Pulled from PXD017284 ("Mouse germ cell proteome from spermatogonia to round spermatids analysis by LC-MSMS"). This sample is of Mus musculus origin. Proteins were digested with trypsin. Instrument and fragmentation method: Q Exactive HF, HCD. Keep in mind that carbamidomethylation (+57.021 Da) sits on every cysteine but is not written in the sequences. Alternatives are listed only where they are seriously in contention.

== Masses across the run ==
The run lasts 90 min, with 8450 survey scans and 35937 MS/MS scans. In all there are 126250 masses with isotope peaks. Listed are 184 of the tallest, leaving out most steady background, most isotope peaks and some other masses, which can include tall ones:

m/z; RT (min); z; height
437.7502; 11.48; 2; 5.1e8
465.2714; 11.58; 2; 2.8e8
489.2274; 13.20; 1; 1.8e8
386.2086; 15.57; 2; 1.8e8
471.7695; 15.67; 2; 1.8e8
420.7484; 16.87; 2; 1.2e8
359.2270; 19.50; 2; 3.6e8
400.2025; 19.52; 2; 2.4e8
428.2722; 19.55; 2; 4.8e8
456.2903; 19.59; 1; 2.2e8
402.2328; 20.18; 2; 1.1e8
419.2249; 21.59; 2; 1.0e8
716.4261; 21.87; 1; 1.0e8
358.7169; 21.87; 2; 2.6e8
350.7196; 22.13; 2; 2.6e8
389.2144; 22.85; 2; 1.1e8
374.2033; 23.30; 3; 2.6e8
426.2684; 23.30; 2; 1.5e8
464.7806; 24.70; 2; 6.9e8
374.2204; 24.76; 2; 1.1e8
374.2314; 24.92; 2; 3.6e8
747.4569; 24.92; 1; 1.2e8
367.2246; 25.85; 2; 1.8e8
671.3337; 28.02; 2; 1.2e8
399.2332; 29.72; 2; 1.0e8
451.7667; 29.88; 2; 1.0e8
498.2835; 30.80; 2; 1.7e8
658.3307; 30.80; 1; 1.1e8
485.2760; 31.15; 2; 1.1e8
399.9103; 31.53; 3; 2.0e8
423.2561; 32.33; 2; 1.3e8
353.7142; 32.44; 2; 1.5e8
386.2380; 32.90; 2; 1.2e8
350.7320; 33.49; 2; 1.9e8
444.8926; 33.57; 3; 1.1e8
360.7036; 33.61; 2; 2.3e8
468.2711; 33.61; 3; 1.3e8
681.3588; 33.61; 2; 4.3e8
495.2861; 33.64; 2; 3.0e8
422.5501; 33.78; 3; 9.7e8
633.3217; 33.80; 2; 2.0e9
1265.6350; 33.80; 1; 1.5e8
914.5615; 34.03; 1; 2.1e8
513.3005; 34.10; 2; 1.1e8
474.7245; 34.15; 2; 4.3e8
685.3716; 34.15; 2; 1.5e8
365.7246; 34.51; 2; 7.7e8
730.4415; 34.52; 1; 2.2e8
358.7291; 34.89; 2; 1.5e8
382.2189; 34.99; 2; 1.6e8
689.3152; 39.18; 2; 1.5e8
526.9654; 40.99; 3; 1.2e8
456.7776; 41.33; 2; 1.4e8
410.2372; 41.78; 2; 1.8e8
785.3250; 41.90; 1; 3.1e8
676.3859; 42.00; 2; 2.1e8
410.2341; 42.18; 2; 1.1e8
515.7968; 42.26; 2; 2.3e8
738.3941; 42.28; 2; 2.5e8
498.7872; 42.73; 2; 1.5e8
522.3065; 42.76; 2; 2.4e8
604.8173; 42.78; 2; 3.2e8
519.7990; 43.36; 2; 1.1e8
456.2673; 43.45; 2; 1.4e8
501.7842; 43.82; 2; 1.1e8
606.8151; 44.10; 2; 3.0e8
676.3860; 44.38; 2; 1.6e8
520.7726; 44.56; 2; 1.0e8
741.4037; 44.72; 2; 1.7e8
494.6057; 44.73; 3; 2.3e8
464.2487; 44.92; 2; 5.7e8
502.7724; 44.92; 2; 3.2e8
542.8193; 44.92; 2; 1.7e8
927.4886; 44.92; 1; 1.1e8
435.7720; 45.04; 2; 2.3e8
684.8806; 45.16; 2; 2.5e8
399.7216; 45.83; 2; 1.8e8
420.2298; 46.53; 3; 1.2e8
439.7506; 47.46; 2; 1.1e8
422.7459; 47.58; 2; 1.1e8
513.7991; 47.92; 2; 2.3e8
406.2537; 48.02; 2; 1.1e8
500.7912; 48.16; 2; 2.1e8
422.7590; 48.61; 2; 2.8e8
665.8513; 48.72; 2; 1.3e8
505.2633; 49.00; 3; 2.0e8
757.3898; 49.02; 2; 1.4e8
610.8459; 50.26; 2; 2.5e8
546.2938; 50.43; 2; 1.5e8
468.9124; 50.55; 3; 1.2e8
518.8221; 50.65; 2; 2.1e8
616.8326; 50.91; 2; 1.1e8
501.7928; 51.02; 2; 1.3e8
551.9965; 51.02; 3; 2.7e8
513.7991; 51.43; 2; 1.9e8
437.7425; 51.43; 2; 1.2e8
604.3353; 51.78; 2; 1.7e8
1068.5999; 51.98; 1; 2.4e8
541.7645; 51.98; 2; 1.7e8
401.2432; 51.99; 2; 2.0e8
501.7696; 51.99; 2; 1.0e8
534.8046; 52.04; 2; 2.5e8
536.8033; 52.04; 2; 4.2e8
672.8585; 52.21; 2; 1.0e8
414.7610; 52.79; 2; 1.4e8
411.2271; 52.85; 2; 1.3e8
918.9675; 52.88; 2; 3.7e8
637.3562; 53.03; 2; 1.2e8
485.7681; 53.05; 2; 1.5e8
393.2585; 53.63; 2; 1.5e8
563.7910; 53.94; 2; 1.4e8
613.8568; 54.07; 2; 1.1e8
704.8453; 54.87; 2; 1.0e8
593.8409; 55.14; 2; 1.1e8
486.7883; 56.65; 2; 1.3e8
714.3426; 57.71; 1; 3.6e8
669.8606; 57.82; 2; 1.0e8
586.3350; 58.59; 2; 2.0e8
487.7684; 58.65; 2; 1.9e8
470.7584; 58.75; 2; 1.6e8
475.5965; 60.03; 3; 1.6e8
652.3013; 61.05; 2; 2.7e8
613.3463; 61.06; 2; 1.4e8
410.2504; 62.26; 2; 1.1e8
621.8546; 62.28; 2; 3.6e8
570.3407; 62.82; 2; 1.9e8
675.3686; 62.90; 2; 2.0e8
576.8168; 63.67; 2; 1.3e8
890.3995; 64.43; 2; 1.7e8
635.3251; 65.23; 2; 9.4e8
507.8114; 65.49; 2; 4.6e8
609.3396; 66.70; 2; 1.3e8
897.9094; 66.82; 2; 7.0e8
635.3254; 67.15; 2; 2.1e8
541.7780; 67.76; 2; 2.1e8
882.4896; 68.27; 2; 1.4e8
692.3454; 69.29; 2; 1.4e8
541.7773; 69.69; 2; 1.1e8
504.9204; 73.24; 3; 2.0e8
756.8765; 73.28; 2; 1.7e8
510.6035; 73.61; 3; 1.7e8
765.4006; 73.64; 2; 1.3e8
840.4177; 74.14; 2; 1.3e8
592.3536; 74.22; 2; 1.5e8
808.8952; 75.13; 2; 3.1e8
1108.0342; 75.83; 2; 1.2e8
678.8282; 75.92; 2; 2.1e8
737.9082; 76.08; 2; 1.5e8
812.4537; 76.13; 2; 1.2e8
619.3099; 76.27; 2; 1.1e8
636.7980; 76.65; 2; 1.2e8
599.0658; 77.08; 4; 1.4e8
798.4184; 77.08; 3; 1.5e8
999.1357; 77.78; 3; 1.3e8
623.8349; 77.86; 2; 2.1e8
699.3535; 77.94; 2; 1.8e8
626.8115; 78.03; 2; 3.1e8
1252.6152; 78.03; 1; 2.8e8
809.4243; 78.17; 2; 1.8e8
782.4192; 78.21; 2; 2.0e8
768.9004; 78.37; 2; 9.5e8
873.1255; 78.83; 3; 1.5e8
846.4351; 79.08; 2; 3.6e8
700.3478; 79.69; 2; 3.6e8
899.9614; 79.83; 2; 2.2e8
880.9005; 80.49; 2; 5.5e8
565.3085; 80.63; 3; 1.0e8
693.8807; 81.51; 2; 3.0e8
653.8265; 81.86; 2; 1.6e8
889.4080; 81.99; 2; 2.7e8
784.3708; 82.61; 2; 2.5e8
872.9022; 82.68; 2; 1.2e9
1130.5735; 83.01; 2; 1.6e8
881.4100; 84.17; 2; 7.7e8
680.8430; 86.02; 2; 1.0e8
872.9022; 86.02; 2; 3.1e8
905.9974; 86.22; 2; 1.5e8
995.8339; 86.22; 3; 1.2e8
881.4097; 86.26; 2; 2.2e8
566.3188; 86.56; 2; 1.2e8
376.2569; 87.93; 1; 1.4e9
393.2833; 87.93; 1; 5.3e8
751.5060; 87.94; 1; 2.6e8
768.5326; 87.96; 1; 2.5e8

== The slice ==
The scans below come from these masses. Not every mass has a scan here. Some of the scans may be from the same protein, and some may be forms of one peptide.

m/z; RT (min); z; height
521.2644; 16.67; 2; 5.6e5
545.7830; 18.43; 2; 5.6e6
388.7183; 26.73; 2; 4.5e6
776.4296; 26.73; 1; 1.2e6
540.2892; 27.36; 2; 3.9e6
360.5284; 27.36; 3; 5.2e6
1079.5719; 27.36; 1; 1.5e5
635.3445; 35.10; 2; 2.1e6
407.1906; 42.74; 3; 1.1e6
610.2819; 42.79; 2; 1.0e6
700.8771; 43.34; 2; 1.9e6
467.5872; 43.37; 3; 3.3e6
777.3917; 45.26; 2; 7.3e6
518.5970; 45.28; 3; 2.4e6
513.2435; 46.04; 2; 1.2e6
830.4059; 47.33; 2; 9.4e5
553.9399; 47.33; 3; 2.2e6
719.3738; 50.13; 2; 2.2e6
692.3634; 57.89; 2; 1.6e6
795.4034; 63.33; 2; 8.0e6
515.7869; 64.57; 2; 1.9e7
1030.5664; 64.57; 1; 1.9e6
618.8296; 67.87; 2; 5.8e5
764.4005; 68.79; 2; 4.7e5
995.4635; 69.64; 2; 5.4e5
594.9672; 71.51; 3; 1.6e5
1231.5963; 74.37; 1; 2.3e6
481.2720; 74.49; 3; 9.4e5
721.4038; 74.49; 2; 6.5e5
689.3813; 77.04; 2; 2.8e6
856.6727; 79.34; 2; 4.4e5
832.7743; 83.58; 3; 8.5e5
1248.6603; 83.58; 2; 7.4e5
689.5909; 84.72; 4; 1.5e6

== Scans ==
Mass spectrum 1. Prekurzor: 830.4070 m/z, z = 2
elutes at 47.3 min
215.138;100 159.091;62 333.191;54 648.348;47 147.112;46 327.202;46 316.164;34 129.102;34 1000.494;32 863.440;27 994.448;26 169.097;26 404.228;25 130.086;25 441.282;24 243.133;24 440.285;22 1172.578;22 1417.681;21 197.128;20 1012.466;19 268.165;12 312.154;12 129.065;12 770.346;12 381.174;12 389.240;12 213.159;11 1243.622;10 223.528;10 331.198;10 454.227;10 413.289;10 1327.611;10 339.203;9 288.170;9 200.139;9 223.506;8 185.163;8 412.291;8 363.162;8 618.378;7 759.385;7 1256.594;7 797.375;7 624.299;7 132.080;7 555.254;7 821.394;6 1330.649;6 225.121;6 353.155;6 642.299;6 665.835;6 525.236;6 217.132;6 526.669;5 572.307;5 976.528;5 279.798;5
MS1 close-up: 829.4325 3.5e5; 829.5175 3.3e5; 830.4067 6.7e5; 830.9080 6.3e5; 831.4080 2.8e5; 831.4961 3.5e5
Proposed peptide: EISSATAHSQPFAWK, 0.99
From: Gem (Nuclear organelle) associated protein 4 (Gemin4, Q6P6L6)
Identified fragments: y1 at 147.112, y2 at 333.191, y3 at 404.228, y5 at 648.348, y7 at 863.440, y8 at 1000.494, y10 at 1172.578, y11 at 1243.622, y12 at 1330.649, y12^2+ at 665.835, y13 at 1417.681, b2 at 243.133, b8 at 797.375, b10 at 1012.466, b12 at 1256.594, b13 at 1327.611, y1-H2O at 129.102, y1-NH3 at 130.086, y2-NH3 at 316.164, y6-NH3 at 759.385, b2-H2O at 225.121, b3-H2O at 312.154, b7-H2O at 642.299, b10-H2O at 994.448, a2 at 215.138, precursor-H2O^2+ at 821.394, internal HSQ at 353.155, Imm-W at 159.091

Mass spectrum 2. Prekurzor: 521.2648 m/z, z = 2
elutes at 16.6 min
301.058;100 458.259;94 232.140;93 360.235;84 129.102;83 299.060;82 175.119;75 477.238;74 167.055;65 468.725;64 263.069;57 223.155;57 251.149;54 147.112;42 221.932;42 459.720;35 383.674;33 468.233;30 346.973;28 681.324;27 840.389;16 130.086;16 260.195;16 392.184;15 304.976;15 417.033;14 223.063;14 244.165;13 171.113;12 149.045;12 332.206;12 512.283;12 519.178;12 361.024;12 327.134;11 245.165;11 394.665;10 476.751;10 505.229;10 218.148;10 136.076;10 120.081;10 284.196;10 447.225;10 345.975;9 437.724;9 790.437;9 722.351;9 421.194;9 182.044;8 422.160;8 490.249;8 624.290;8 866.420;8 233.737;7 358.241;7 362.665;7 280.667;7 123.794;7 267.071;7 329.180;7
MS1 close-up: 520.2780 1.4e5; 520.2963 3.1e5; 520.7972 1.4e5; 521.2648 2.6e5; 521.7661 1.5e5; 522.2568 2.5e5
Proposed peptide: unassigned

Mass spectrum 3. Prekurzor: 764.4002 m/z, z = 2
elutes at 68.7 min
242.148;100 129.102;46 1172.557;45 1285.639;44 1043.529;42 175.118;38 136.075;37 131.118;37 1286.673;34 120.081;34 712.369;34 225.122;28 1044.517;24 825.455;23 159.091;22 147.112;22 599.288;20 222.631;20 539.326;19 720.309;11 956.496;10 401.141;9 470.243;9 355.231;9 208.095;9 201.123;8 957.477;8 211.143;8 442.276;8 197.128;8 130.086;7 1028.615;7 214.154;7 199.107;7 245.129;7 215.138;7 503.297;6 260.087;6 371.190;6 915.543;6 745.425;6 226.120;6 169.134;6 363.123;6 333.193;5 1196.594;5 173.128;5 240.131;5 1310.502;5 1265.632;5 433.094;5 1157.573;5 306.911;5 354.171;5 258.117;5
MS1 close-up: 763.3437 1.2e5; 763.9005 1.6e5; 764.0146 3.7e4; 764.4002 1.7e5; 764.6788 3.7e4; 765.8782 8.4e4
Proposed peptide: LQLESMLLETGHR with an M+1 precursor, 0.99
From: Cyclin-dependent kinase 2-interacting protein (Cinp, Q9D0V8)
Identified fragments: y1 at 175.118, y4 at 470.243, y5 at 599.288, y6 at 712.369, y7 at 825.455, y8 at 956.496, y9 at 1043.529, y10 at 1172.557, y11 at 1285.639, b2 at 242.148, b3 at 355.231, b2-NH3 at 225.122, a2 at 214.154, internal ML at 245.129, internal QLE at 371.190

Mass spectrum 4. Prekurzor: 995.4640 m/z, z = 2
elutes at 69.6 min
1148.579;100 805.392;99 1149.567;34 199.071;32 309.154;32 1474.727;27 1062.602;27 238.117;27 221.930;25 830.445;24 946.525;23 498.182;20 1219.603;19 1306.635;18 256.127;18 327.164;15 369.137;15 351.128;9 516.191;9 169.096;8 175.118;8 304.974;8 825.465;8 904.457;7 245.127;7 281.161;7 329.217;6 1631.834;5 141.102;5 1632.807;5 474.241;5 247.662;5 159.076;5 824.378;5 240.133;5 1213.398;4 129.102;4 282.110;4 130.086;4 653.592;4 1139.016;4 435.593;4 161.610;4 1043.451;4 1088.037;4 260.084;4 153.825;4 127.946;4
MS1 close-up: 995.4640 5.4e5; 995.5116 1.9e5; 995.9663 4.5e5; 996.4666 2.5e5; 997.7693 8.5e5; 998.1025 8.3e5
Proposed peptide: (pyro)-QSTSEPASAPFVPFSGGGQR, 0.90
From: Tether containing UBX domain for GLUT4 (Aspscr1, Q8VBT9)
Identified fragments: y1 at 175.118, y5 at 474.241, y8 at 805.392, y9 at 904.457, y11 at 1148.579, y12 at 1219.603, y13 at 1306.635, y15 at 1474.727, b2 at 199.071, b5 at 516.191, b3-H2O at 282.110, b4-H2O at 369.137, b5-H2O at 498.182, internal PA-CO at 141.102, internal AS at 159.076, internal PA at 169.096, internal PAS-H2O at 238.117, internal PF at 245.127, internal PAS at 256.127, internal PASA at 327.164

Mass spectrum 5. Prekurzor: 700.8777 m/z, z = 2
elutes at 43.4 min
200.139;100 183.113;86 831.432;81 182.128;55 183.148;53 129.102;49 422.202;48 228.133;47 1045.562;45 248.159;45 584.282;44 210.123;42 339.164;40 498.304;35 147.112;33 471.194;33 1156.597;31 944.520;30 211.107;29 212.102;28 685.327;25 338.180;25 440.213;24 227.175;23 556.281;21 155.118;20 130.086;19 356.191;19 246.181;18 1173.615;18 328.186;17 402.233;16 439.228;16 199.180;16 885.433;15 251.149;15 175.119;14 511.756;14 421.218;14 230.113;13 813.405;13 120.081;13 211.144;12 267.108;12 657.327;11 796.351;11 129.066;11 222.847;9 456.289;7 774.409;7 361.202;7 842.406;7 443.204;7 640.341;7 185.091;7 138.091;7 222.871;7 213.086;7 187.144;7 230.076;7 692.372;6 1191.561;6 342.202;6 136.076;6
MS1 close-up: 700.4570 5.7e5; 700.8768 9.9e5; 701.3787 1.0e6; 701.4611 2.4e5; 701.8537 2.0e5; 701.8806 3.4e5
Proposed peptide: QVQTIGFEHITK, 0.99
From: Tubulin-specific chaperone E (Tbce, Q8CIV8)
Identified fragments: y1 at 147.112, y2 at 248.159, y4 at 498.304, y7 at 831.432, y8 at 944.520, y9 at 1045.562, y10 at 1173.615, b2 at 228.133, b3 at 356.191, b7 at 774.409, y1-H2O at 129.102, y1-NH3 at 130.086, y10-NH3 at 1156.597, b2-H2O at 210.123, b2-NH3 at 211.107, b3-H2O at 338.180, b3-NH3 at 339.164, b4-H2O at 439.228, b4-NH3 at 440.213, b9-H2O^2+ at 511.756, a2 at 200.139, internal QT-H2O at 212.102, internal QT at 230.113, internal HI at 251.149, internal EH at 267.108, internal GFEH at 471.194, Imm-F at 120.081

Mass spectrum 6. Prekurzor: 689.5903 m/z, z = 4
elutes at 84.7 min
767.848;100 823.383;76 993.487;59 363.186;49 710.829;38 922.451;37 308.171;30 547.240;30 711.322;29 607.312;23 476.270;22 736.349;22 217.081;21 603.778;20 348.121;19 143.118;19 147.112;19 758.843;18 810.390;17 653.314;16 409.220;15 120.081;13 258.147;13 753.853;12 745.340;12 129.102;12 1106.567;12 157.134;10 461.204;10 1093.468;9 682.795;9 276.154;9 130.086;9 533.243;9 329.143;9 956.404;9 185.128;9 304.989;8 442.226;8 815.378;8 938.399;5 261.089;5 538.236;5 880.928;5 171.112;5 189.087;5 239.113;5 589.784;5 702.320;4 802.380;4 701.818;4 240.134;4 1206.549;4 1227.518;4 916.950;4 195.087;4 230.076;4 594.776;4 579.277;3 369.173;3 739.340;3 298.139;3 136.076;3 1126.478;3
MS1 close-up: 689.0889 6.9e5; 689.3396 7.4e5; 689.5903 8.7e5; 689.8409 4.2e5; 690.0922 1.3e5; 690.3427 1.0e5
Proposed peptide: no confident match

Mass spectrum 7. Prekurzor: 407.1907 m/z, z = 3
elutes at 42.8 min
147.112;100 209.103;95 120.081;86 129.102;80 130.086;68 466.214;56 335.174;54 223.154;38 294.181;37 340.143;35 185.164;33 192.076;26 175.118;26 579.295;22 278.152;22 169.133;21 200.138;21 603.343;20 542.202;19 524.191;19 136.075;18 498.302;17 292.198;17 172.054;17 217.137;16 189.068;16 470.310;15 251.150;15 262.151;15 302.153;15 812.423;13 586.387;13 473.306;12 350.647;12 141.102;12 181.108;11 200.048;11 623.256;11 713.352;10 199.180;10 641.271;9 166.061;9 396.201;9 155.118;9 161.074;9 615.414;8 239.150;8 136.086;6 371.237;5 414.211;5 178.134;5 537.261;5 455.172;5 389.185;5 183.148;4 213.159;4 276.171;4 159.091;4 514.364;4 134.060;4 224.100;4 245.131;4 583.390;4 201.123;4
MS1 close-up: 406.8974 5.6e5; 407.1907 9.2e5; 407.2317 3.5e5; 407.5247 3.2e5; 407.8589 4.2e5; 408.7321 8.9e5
Proposed peptide: AHMN(deam)SVLMGMK, 0.98
From: Charged multivesicular body protein 3 (Chmp3, Q9CQ10)
Identified fragments: y1 at 147.112, y2 at 278.152, y3 at 335.174, y4 at 466.214, y5 at 579.295, b2 at 209.103, b3 at 340.143, b4 at 455.172, b5 at 542.202, b6 at 641.271, y1-H2O at 129.102, y1-NH3 at 130.086, b5-H2O at 524.191, b6-H2O at 623.256, a2 at 181.108, internal MG-CO at 161.074, internal VL-CO at 185.164, internal MG at 189.068, internal VL at 213.159, internal LM-CO at 217.137, internal LM at 245.131, internal LMG at 302.153

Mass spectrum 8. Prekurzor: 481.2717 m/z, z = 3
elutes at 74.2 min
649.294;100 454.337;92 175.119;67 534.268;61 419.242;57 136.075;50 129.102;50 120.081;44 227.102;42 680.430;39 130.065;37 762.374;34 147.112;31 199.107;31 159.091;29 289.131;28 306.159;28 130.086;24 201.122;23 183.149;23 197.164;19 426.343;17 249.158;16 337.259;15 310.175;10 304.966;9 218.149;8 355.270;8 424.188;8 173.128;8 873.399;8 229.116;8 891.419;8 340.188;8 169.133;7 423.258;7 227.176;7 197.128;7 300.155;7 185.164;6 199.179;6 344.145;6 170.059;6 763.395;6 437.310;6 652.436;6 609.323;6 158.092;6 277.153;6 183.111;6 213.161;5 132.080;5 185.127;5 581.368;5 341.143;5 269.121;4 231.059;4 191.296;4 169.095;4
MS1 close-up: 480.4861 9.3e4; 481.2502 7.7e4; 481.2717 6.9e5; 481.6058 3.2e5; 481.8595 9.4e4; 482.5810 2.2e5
Proposed peptide: KLLVPEIDDIMR, 0.99
From: Small subunit processome component 20 homolog (Utp20, Q5XG71)
Identified fragments: y1 at 175.119, y2 at 306.159, y3 at 419.242, y4 at 534.268, y5 at 649.294, y6 at 762.374, y7 at 891.419, b3 at 355.270, b4 at 454.337, b6 at 680.430, y1-NH3 at 158.092, y2-NH3 at 289.131, b3-H2O at 337.259, b3-H2O^2+ at 169.133, b4-NH3 at 437.310, a4 at 426.343, a6 at 652.436, internal LV-CO at 185.164, internal VP at 197.128, internal PE-CO at 199.107, internal LL-CO at 199.179, internal ID-CO at 201.122, internal LV at 213.161, internal PE at 227.102, internal LL at 227.176, internal ID at 229.116, internal DD at 231.059, internal PEI at 340.188, internal IDD at 344.145

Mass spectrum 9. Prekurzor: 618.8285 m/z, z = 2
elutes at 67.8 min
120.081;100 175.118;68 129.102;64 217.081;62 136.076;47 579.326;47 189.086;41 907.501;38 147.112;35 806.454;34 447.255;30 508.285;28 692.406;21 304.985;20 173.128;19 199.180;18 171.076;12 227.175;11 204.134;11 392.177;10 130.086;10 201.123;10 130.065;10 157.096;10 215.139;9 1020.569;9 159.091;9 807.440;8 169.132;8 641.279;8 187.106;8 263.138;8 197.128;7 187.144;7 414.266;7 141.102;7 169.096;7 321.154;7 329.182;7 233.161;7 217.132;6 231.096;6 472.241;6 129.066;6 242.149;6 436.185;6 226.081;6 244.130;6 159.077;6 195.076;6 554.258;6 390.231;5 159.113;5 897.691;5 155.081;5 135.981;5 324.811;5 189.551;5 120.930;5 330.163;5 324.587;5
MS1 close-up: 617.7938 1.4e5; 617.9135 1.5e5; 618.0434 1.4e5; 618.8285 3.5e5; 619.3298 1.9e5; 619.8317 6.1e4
Proposed peptide: SELTNLAGLYR, 0.99
From: DnaJ homolog subfamily C member 18 (Dnajc18, Q9CZJ9)
Identified fragments: y1 at 175.118, y4 at 508.285, y5 at 579.326, y6 at 692.406, y7 at 806.454, y8 at 907.501, y9 at 1020.569, b2 at 217.081, b3 at 330.163, y2-NH3 at 321.154, a2 at 189.086, internal AG at 129.066, internal LT-CO at 187.144, internal LT-H2O at 197.128, internal LT at 215.139, internal LAG at 242.149, internal LTN at 329.182, Imm-Y at 136.076

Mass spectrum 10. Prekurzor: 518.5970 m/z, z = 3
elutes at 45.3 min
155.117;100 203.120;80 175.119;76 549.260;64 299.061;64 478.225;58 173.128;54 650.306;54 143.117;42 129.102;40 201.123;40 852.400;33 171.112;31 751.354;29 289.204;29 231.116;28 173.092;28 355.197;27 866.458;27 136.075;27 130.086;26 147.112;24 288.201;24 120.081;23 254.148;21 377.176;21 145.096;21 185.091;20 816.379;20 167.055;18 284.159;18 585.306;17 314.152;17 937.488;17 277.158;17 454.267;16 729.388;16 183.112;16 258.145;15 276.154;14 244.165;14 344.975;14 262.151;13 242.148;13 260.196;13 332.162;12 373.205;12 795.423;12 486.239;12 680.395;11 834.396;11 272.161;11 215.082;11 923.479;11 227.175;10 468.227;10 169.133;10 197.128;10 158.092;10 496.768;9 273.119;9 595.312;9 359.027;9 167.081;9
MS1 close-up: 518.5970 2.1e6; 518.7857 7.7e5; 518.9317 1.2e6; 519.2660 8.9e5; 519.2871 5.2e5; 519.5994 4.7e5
Proposed peptide: VMTVTAVTTTATSDR, 0.99
From: Hepatoma-derived growth factor-related protein 2 (Hdgfl2, Q3UMU9)
Identified fragments: y1 at 175.119, y3 at 377.176, y4 at 478.225, y5 at 549.260, y6 at 650.306, y7 at 751.354, y8 at 852.400, b2 at 231.116, b3 at 332.162, y1-NH3 at 158.092, y2-NH3 at 273.119, y8-H2O at 834.396, b3-H2O at 314.152, b6-H2O at 585.306, a2 at 203.120, internal VTA-H2O at 254.148, internal VTA at 272.161, internal TVTA at 373.205
Probably mixed in: VAADTFTALK, charge 2, m/z 518.79; its peaks: y1 at 147.112, b2 at 171.112, b3 at 242.148, y2 at 260.196, y6 at 680.395, y7 at 795.423, y8 at 866.458, y9 at 937.488

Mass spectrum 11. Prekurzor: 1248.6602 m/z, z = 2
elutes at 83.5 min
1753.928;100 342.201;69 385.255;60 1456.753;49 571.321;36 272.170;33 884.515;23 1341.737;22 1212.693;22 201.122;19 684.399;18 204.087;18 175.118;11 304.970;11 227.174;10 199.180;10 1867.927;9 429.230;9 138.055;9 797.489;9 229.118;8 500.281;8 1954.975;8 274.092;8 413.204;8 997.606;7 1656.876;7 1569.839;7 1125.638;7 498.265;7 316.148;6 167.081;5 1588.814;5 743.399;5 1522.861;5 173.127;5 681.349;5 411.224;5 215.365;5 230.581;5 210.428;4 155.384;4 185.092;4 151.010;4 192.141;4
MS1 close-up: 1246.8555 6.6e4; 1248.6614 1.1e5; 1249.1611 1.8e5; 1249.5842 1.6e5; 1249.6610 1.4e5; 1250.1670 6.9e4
Proposed peptide: LLDLSSNPSIDESQLSLIADLPR, 0.98
From: Tubulin-specific chaperone E (Tbce, Q8CIV8)
Identified fragments: y1 at 175.118, y2 at 272.170, y3 at 385.255, y4 at 500.281, y5 at 571.321, y6 at 684.399, y7 at 797.489, y8 at 884.515, y9 at 997.606, y11 at 1212.693, y12 at 1341.737, y13 at 1456.753, y14 at 1569.839, y15 at 1656.876, y16 at 1753.928, y18 at 1954.975, b2 at 227.174, b3 at 342.201, b7 at 743.399, a2 at 199.180, internal PS-H2O at 167.081, internal LS-CO at 173.127, internal PS at 185.092, internal LS at 201.122, internal LD at 229.118, internal DLS at 316.148, internal PSID at 413.204, internal LDLS at 429.230

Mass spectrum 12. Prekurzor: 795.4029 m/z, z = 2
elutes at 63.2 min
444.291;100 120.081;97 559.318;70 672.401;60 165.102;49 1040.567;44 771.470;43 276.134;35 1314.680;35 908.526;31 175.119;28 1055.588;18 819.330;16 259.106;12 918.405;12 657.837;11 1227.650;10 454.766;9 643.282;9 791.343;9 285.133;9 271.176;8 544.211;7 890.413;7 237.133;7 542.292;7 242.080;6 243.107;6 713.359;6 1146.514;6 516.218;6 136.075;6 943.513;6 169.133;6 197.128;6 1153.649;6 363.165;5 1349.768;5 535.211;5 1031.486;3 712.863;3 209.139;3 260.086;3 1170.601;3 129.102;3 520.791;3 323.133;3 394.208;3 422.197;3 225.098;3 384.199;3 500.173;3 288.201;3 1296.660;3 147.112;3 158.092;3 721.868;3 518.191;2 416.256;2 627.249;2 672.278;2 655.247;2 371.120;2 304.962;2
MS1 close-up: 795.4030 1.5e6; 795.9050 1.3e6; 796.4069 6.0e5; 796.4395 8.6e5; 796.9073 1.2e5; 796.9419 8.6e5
Proposed peptide: unassigned

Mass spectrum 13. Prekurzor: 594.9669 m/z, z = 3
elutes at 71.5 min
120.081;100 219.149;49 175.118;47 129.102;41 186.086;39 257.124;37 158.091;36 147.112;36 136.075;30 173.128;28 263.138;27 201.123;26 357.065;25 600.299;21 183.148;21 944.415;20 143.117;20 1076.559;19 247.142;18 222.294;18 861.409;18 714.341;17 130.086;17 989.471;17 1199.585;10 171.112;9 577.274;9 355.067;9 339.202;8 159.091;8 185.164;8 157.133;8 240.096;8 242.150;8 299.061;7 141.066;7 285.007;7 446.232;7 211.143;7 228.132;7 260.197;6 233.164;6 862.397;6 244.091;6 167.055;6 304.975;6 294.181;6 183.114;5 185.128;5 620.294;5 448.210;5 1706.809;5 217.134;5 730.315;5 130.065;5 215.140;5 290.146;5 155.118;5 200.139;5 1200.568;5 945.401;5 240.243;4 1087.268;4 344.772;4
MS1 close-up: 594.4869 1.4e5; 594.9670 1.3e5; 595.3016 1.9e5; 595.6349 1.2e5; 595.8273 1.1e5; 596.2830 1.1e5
Proposed peptide: NAAVIDPLQFHMGVDR, 0.99
From: Ribosomal protein S6 kinase alpha-5 (Rps6ka5, Q8C050)
Identified fragments: y1 at 175.118, y2 at 290.146, y4 at 446.232, y5 at 577.274, y6 at 714.341, y7 at 861.409, y8 at 989.471, y10 at 1199.585, y10^2+ at 600.299, b2 at 186.086, b3 at 257.124, b3-NH3 at 240.096, a2 at 158.091, internal AAV at 242.150, internal PLQ at 339.202, Imm-F at 120.081

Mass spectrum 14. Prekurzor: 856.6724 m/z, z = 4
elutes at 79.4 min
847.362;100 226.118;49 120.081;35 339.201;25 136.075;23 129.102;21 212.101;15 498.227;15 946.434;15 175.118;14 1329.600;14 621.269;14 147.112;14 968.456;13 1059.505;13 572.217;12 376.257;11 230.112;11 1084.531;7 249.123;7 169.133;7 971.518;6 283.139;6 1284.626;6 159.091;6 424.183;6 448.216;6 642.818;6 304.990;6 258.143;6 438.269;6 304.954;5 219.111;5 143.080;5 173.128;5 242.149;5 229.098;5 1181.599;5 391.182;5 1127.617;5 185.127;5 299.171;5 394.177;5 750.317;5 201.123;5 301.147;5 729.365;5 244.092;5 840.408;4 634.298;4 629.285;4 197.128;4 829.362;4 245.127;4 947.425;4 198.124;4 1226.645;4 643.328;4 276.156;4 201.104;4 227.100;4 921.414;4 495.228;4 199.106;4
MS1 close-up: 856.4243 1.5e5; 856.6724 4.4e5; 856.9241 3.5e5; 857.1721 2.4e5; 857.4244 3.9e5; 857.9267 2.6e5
Proposed peptide: AASAFFTYVSLNQEGKPMPVPQLVPETEDEK with an M+1 precursor, 0.90
From: Cytosolic acyl coenzyme A thioester hydrolase (Acot7, Q91V12)
Identified fragments: y1 at 147.112, y2 at 276.156, y3 at 391.182, y5 at 621.269, y6 at 750.317, y7 at 847.362, y7^2+ at 424.183, y8 at 946.434, y9 at 1059.505, y11 at 1284.626, y11^2+ at 642.818, b2 at 143.080, b3 at 230.112, b4 at 301.147, b5 at 448.216, y1-H2O at 129.102, y2-H2O at 258.143, y7-H2O at 829.362, y11-NH3^2+ at 634.298, b3-H2O at 212.101, b4-H2O at 283.139, internal PV-CO at 169.133, internal SL-CO at 173.128, internal PV at 197.128, internal PQ-CO at 198.124, internal PE-CO at 199.106, internal PM-CO at 201.104, internal SL at 201.123, internal AF at 219.111, internal PQ at 226.118, internal PE at 227.100, internal PM at 229.098, internal QL at 242.149, internal FT at 249.123, internal PQL at 339.201, internal VPQL at 438.269, internal PETED at 572.217, Imm-F at 120.081, Imm-Y at 136.075

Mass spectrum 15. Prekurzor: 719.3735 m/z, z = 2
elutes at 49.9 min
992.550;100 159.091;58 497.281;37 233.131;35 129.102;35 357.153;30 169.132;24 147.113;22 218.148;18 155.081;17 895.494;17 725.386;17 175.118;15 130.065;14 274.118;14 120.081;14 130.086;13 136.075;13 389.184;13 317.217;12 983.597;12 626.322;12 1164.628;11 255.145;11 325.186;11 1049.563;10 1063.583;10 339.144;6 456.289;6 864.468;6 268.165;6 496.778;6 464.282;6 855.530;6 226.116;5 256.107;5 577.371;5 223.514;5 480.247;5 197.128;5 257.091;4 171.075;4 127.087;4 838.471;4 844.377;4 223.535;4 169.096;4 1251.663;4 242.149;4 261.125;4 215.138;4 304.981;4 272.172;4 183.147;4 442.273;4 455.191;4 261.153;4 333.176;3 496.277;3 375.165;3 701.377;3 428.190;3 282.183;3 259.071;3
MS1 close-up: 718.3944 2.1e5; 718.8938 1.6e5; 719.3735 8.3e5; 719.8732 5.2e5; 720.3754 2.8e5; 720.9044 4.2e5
Proposed peptide: WSTAPGLVEPQPR, 0.99
From: High affinity cAMP-specific and IBMX-insensitive 3',5'-cyclic phosphodiesterase 8A (Pde8a, O88502)
Identified fragments: y1 at 175.118, y2 at 272.172, y4 at 497.281, y5 at 626.322, y6 at 725.386, y7 at 838.471, y8 at 895.494, y9 at 992.550, y9^2+ at 496.778, y10 at 1063.583, y11 at 1164.628, y12 at 1251.663, b2 at 274.118, b3 at 375.165, y2-NH3 at 255.145, b2-H2O at 256.107, b3-H2O at 357.153, b4-H2O at 428.190, internal PG-CO at 127.087, internal PG at 155.081, internal AP at 169.096, internal PQ at 226.116, internal PGL at 268.165, internal PGLVE at 496.277, Imm-W at 159.091

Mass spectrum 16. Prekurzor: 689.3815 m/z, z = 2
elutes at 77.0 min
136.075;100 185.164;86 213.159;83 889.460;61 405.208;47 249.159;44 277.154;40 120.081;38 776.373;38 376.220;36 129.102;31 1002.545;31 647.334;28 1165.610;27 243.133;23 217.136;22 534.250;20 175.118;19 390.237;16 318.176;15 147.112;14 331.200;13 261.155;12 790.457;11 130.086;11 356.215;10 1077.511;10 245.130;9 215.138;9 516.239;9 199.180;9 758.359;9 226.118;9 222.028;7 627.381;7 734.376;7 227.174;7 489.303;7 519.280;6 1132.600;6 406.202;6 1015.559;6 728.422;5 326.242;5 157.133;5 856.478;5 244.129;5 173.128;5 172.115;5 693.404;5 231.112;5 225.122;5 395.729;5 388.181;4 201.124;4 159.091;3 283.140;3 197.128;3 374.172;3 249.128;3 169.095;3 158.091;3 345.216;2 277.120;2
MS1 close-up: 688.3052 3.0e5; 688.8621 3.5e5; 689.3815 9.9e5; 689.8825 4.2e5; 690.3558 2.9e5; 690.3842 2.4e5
Proposed peptide: VLYLLELESGNK, 0.99
From: Small subunit processome component 20 homolog (Utp20, Q5XG71)
Identified fragments: y1 at 147.112, y2 at 261.155, y3 at 318.176, y4 at 405.208, y5 at 534.250, y6 at 647.334, y7 at 776.373, y8 at 889.460, y9 at 1002.545, y10 at 1165.610, b2 at 213.159, b3 at 376.220, b4 at 489.303, y1-H2O at 129.102, y1-NH3 at 130.086, y2-NH3 at 244.129, y4-NH3 at 388.181, y5-H2O at 516.239, y7-H2O at 758.359, a2 at 185.164, internal LL-CO at 199.180, internal LE-CO at 215.138, internal LE-H2O at 225.122, internal LL at 227.174, internal LE at 243.133, internal LY-CO at 249.159, internal LY at 277.154, internal LLE at 356.215, internal LYL at 390.237, internal YLLE at 519.280, Imm-Y at 136.075

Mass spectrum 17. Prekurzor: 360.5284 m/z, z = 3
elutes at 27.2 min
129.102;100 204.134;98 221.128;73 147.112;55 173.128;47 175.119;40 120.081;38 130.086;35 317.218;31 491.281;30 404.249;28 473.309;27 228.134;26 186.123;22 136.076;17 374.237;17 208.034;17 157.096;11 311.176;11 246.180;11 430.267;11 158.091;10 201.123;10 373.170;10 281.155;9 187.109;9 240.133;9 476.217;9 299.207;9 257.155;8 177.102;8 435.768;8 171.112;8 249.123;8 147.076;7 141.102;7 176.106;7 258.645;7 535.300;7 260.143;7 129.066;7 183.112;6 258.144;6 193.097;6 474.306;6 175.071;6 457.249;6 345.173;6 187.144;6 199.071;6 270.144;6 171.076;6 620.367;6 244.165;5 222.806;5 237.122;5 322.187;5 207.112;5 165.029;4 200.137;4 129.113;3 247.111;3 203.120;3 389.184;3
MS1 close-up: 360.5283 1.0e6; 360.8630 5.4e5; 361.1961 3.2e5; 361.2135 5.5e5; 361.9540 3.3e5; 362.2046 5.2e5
Proposed peptide: MKESLSSIGK, 0.99
From: Protein FAM136A (Fam136a, Q9CR98)
Identified fragments: y1 at 147.112, y2 at 204.134, y3 at 317.218, y4 at 404.249, y5 at 491.281, b2 at 260.143, b3 at 389.184, b4 at 476.217, y1-H2O at 129.102, y1-NH3 at 130.086, y2-H2O at 186.123, y2-NH3 at 187.109, y3-H2O at 299.207, internal SIG-H2O at 240.133, internal SIG at 258.144, internal KES at 345.173

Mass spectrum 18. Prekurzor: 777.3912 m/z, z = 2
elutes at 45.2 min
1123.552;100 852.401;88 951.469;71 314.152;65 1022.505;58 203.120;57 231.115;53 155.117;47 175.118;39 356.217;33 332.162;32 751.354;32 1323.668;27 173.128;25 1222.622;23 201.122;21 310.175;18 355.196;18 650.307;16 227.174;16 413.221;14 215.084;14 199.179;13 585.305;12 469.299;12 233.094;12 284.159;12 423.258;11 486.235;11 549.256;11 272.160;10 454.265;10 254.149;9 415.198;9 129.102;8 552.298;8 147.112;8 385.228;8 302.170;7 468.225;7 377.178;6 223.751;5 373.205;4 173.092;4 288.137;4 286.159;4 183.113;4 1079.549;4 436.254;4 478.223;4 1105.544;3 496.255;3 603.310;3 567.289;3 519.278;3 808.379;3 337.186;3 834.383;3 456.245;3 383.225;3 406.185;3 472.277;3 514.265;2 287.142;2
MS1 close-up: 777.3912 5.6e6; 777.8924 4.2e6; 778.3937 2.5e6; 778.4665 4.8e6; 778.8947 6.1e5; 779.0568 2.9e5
Same neutral mass as scan 10, at another charge and at about the same time. Shared peaks include that scan's b3, y1, y3, y4, y5, y6, y7 and y8.
Proposed peptide: VMTVTAVTTTATSDR, 0.99
From: Hepatoma-derived growth factor-related protein 2 (Hdgfl2, Q3UMU9)
Identified fragments: y1 at 175.118, y3 at 377.178, y4 at 478.223, y5 at 549.256, y6 at 650.307, y7 at 751.354, y8 at 852.401, y9 at 951.469, y10 at 1022.505, y11 at 1123.552, y12 at 1222.622, y13 at 1323.668, b2 at 231.115, b3 at 332.162, b6 at 603.310, y8-H2O at 834.383, y11-H2O at 1105.544, b3-H2O at 314.152, b4-H2O at 413.221, b5-H2O at 514.265, b6-H2O at 585.305, a2 at 203.120, internal TA at 173.092, internal TV-CO at 173.128, internal TV-H2O at 183.113, internal TV at 201.122, internal MT-H2O at 215.084, internal MT at 233.094, internal VTA-H2O at 254.149, internal VTA at 272.160, internal TVT-H2O at 284.159, internal TVT at 302.170, internal TVTA at 373.205

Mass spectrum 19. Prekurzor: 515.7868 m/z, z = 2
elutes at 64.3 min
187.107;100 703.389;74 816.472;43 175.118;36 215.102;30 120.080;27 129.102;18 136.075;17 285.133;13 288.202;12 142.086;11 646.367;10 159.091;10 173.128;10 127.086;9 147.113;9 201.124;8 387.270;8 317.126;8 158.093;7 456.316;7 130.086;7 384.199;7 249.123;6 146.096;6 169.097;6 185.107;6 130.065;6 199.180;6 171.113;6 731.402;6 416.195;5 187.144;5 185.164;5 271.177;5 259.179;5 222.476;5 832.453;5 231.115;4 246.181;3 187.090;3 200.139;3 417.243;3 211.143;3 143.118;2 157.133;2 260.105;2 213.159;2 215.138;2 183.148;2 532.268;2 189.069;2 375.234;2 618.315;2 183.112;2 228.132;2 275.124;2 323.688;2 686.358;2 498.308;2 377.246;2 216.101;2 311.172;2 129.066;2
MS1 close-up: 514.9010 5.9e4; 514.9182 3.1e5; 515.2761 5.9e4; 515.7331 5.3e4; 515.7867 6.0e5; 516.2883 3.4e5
Proposed peptide: DVLGMQVLR, 0.99
From: Glyoxalase domain-containing protein 4 (Glod4, Q9CPV4)
Identified fragments: y1 at 175.118, y2 at 288.202, y3 at 387.270, y5 at 646.367, y5^2+ at 323.688, y6 at 703.389, y7 at 816.472, b2 at 215.102, y1-NH3 at 158.093, y2-NH3 at 271.177, y6-NH3 at 686.358, a2 at 187.107, internal LG-CO at 143.118, internal LG at 171.113, internal VL-CO at 185.164, internal GM at 189.069, internal QV-CO at 200.139, internal VL at 213.159, internal QV at 228.132, internal MQ at 260.105, internal GMQ at 317.126, internal GMQV at 416.195

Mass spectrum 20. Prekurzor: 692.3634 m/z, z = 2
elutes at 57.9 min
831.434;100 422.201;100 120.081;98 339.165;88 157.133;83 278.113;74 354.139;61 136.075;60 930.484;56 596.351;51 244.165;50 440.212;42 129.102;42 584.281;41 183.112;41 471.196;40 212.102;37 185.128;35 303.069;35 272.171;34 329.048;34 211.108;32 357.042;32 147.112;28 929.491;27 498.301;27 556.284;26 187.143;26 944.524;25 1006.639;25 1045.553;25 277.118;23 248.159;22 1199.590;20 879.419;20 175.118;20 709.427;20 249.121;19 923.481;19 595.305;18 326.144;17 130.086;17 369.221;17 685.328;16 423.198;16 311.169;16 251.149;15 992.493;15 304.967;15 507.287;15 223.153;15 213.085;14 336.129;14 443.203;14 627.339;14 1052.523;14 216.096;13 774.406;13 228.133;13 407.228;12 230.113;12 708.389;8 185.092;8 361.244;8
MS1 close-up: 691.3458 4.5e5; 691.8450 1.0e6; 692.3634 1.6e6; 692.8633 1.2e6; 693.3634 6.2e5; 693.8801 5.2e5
Relative to scan 5, the neutral mass is about 17.03 Da lighter. The peaks in common include that scan's y1, y2, y4, y7, y8 and y9. Shifted by that mass: that scan's b2 to 211.108, b3 to 339.165.
Proposed peptide: (pyro)-QVQTIGFEHITK, 0.99
From: Tubulin-specific chaperone E (Tbce, Q8CIV8)
Identified fragments: y1 at 147.112, y2 at 248.159, y3 at 361.244, y4 at 498.301, y5 at 627.339, y6 at 774.406, y7 at 831.434, y8 at 944.524, y9 at 1045.553, b2 at 211.108, b3 at 339.165, b4 at 440.212, y1-H2O at 129.102, y1-NH3 at 130.086, b4-H2O at 422.201, a2 at 183.112, a3 at 311.169, internal GFEH at 471.196, Imm-F at 120.081

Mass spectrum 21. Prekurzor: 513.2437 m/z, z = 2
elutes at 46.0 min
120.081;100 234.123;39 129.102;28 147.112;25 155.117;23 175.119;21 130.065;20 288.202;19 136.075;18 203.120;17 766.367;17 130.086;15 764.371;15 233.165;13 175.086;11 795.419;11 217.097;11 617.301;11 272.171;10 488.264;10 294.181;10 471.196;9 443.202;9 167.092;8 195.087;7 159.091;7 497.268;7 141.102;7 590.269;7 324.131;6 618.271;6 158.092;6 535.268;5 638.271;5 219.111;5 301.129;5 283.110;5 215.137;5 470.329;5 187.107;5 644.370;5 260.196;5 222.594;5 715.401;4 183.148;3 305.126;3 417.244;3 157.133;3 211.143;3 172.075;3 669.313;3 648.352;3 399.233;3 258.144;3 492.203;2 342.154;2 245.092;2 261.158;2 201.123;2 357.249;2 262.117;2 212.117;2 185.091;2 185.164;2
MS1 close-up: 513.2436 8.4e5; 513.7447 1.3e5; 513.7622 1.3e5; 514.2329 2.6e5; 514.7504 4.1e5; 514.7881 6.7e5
Proposed peptide: NFFEGHFK, 0.99
From: Gem (Nuclear organelle) associated protein 4 (Gemin4, Q6P6L6)
Identified fragments: y1 at 147.112, y2 at 294.181, y4 at 488.264, y5 at 617.301, y6 at 764.371, b2 at 262.117, y1-H2O at 129.102, y1-NH3 at 130.086, b2-NH3 at 245.092, a2 at 234.123, internal EGH at 324.131, internal GHF at 342.154, internal FEGH at 471.196, Imm-F at 120.081

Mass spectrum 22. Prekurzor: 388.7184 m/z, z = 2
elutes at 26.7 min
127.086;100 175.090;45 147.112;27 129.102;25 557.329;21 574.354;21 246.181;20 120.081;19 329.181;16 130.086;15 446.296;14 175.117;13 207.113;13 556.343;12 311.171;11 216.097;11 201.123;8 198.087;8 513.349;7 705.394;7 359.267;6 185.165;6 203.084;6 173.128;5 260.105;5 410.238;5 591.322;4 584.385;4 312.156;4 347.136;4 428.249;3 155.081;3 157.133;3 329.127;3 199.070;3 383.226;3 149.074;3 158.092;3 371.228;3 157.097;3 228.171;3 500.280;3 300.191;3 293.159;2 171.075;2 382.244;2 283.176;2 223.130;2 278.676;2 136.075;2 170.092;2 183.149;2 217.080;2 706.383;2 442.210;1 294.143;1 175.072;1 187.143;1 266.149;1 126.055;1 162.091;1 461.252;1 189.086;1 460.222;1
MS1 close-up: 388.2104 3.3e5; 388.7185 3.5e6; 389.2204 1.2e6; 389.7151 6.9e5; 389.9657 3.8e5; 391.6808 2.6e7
Proposed peptide: AMQSLVK, 0.99
From: Charged multivesicular body protein 3 (Chmp3, Q9CQ10)
Identified fragments: y1 at 147.112, y2 at 246.181, y3 at 359.267, y4 at 446.296, y5 at 574.354, y6 at 705.394, b2 at 203.084, y1-H2O at 129.102, y1-NH3 at 130.086, y2-H2O at 228.171, y5-H2O at 556.343, y5-NH3 at 557.329, y5-H2O^2+ at 278.676, a2 at 175.090, internal SLV at 300.191, internal QSL-H2O at 311.171, internal MQS-H2O at 329.127, internal QSL at 329.181, internal MQS at 347.136, internal QSLV at 428.249, internal MQSL at 460.222

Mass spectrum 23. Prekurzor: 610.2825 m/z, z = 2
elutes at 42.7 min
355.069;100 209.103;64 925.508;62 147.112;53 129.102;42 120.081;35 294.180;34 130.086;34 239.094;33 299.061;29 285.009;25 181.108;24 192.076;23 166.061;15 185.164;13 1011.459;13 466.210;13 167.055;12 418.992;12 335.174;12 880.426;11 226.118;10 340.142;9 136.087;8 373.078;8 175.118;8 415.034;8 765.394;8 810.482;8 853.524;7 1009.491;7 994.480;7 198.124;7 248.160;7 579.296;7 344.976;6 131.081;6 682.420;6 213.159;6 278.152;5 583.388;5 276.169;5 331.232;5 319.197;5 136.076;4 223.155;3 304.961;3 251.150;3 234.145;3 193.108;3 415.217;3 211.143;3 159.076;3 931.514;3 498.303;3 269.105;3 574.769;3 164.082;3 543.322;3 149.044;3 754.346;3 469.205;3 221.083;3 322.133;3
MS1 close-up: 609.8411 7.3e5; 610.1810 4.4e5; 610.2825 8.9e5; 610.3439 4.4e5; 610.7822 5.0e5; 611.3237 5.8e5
Same neutral mass as scan 7, at another charge and at about the same time. Recurring here: that scan's b2, b3, y1, y2, y3, y4 and y5.
Proposed peptide: AHMN(deam)SVLMGMK, 0.99
From: Charged multivesicular body protein 3 (Chmp3, Q9CQ10)
Identified fragments: y1 at 147.112, y2 at 278.152, y3 at 335.174, y4 at 466.210, y5 at 579.296, y7 at 765.394, y8 at 880.426, y9 at 1011.459, y10^2+ at 574.769, b2 at 209.103, b3 at 340.142, b7 at 754.346, y1-H2O at 129.102, y1-NH3 at 130.086, b3-H2O at 322.133, a2 at 181.108, internal N(deam)SVL at 415.217

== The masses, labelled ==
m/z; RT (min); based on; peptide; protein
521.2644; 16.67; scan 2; not assigned; -
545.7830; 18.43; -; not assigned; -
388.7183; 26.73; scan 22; AMQSLVK; Chmp3
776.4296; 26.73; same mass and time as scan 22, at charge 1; AMQSLVK; Chmp3
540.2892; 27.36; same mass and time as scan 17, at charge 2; MKESLSSIGK; Fam136a
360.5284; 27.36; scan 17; MKESLSSIGK; Fam136a
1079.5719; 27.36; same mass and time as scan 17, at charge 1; MKESLSSIGK; Fam136a
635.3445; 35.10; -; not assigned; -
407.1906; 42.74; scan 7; AHMN(deam)SVLMGMK; Chmp3
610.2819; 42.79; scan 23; AHMN(deam)SVLMGMK; Chmp3
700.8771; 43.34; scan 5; QVQTIGFEHITK; Tbce
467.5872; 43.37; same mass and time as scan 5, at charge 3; QVQTIGFEHITK; Tbce
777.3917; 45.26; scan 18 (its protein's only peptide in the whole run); VMTVTAVTTTATSDR; Hdgfl2 (rests on one peptide)
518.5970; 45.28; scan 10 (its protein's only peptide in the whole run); VMTVTAVTTTATSDR; Hdgfl2 (rests on one peptide)
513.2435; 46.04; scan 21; NFFEGHFK; Gemin4
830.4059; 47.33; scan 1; EISSATAHSQPFAWK; Gemin4
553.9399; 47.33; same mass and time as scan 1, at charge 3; EISSATAHSQPFAWK; Gemin4
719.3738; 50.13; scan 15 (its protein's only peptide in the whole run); WSTAPGLVEPQPR; Pde8a (rests on one peptide)
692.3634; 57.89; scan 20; (pyro)-QVQTIGFEHITK; Tbce
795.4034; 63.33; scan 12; not assigned; -
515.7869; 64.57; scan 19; DVLGMQVLR; Glod4
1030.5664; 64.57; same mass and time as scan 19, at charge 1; DVLGMQVLR; Glod4
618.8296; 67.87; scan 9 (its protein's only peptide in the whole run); SELTNLAGLYR; Dnajc18 (rests on one peptide)
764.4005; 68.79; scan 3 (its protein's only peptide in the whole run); LQLESMLLETGHR with an M+1 precursor; Cinp (rests on one peptide)
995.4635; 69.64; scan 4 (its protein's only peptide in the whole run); (pyro)-QSTSEPASAPFVPFSGGGQR; Aspscr1 (rests on one peptide)
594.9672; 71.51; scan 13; NAAVIDPLQFHMGVDR; Rps6ka5
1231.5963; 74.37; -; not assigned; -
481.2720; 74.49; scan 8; KLLVPEIDDIMR; Utp20
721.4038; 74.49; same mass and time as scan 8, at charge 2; KLLVPEIDDIMR; Utp20
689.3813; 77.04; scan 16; VLYLLELESGNK; Utp20
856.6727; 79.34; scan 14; AASAFFTYVSLNQEGKPMPVPQLVPETEDEK with an M+1 precursor; Acot7
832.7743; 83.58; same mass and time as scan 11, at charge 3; LLDLSSNPSIDESQLSLIADLPR; Tbce
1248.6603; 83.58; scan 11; LLDLSSNPSIDESQLSLIADLPR; Tbce
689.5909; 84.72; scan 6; not assigned; -

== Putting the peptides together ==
- Scans 1 and 21: 2 peptides of Gem (Nuclear organelle) associated protein 4 (Gemin4, Q6P6L6). These scans cover residues 52-66 and 776-783 of its 1058 residues.
- Scans 5, 11 and 20: 2 peptides of Tubulin-specific chaperone E (Tbce, Q8CIV8). These scans cover residues 110-121 and 257-279 of its 524 residues.
- Scans 7, 22 and 23: 2 peptides of Charged multivesicular body protein 3 (Chmp3, Q9CQ10). These scans cover residues 82-92 and 113-119 of its 224 residues.
- Scans 8 and 16: 2 peptides of Small subunit processome component 20 homolog (Utp20, Q5XG71). These scans cover residues 2235-2246 and 2563-2574 of its 2788 residues.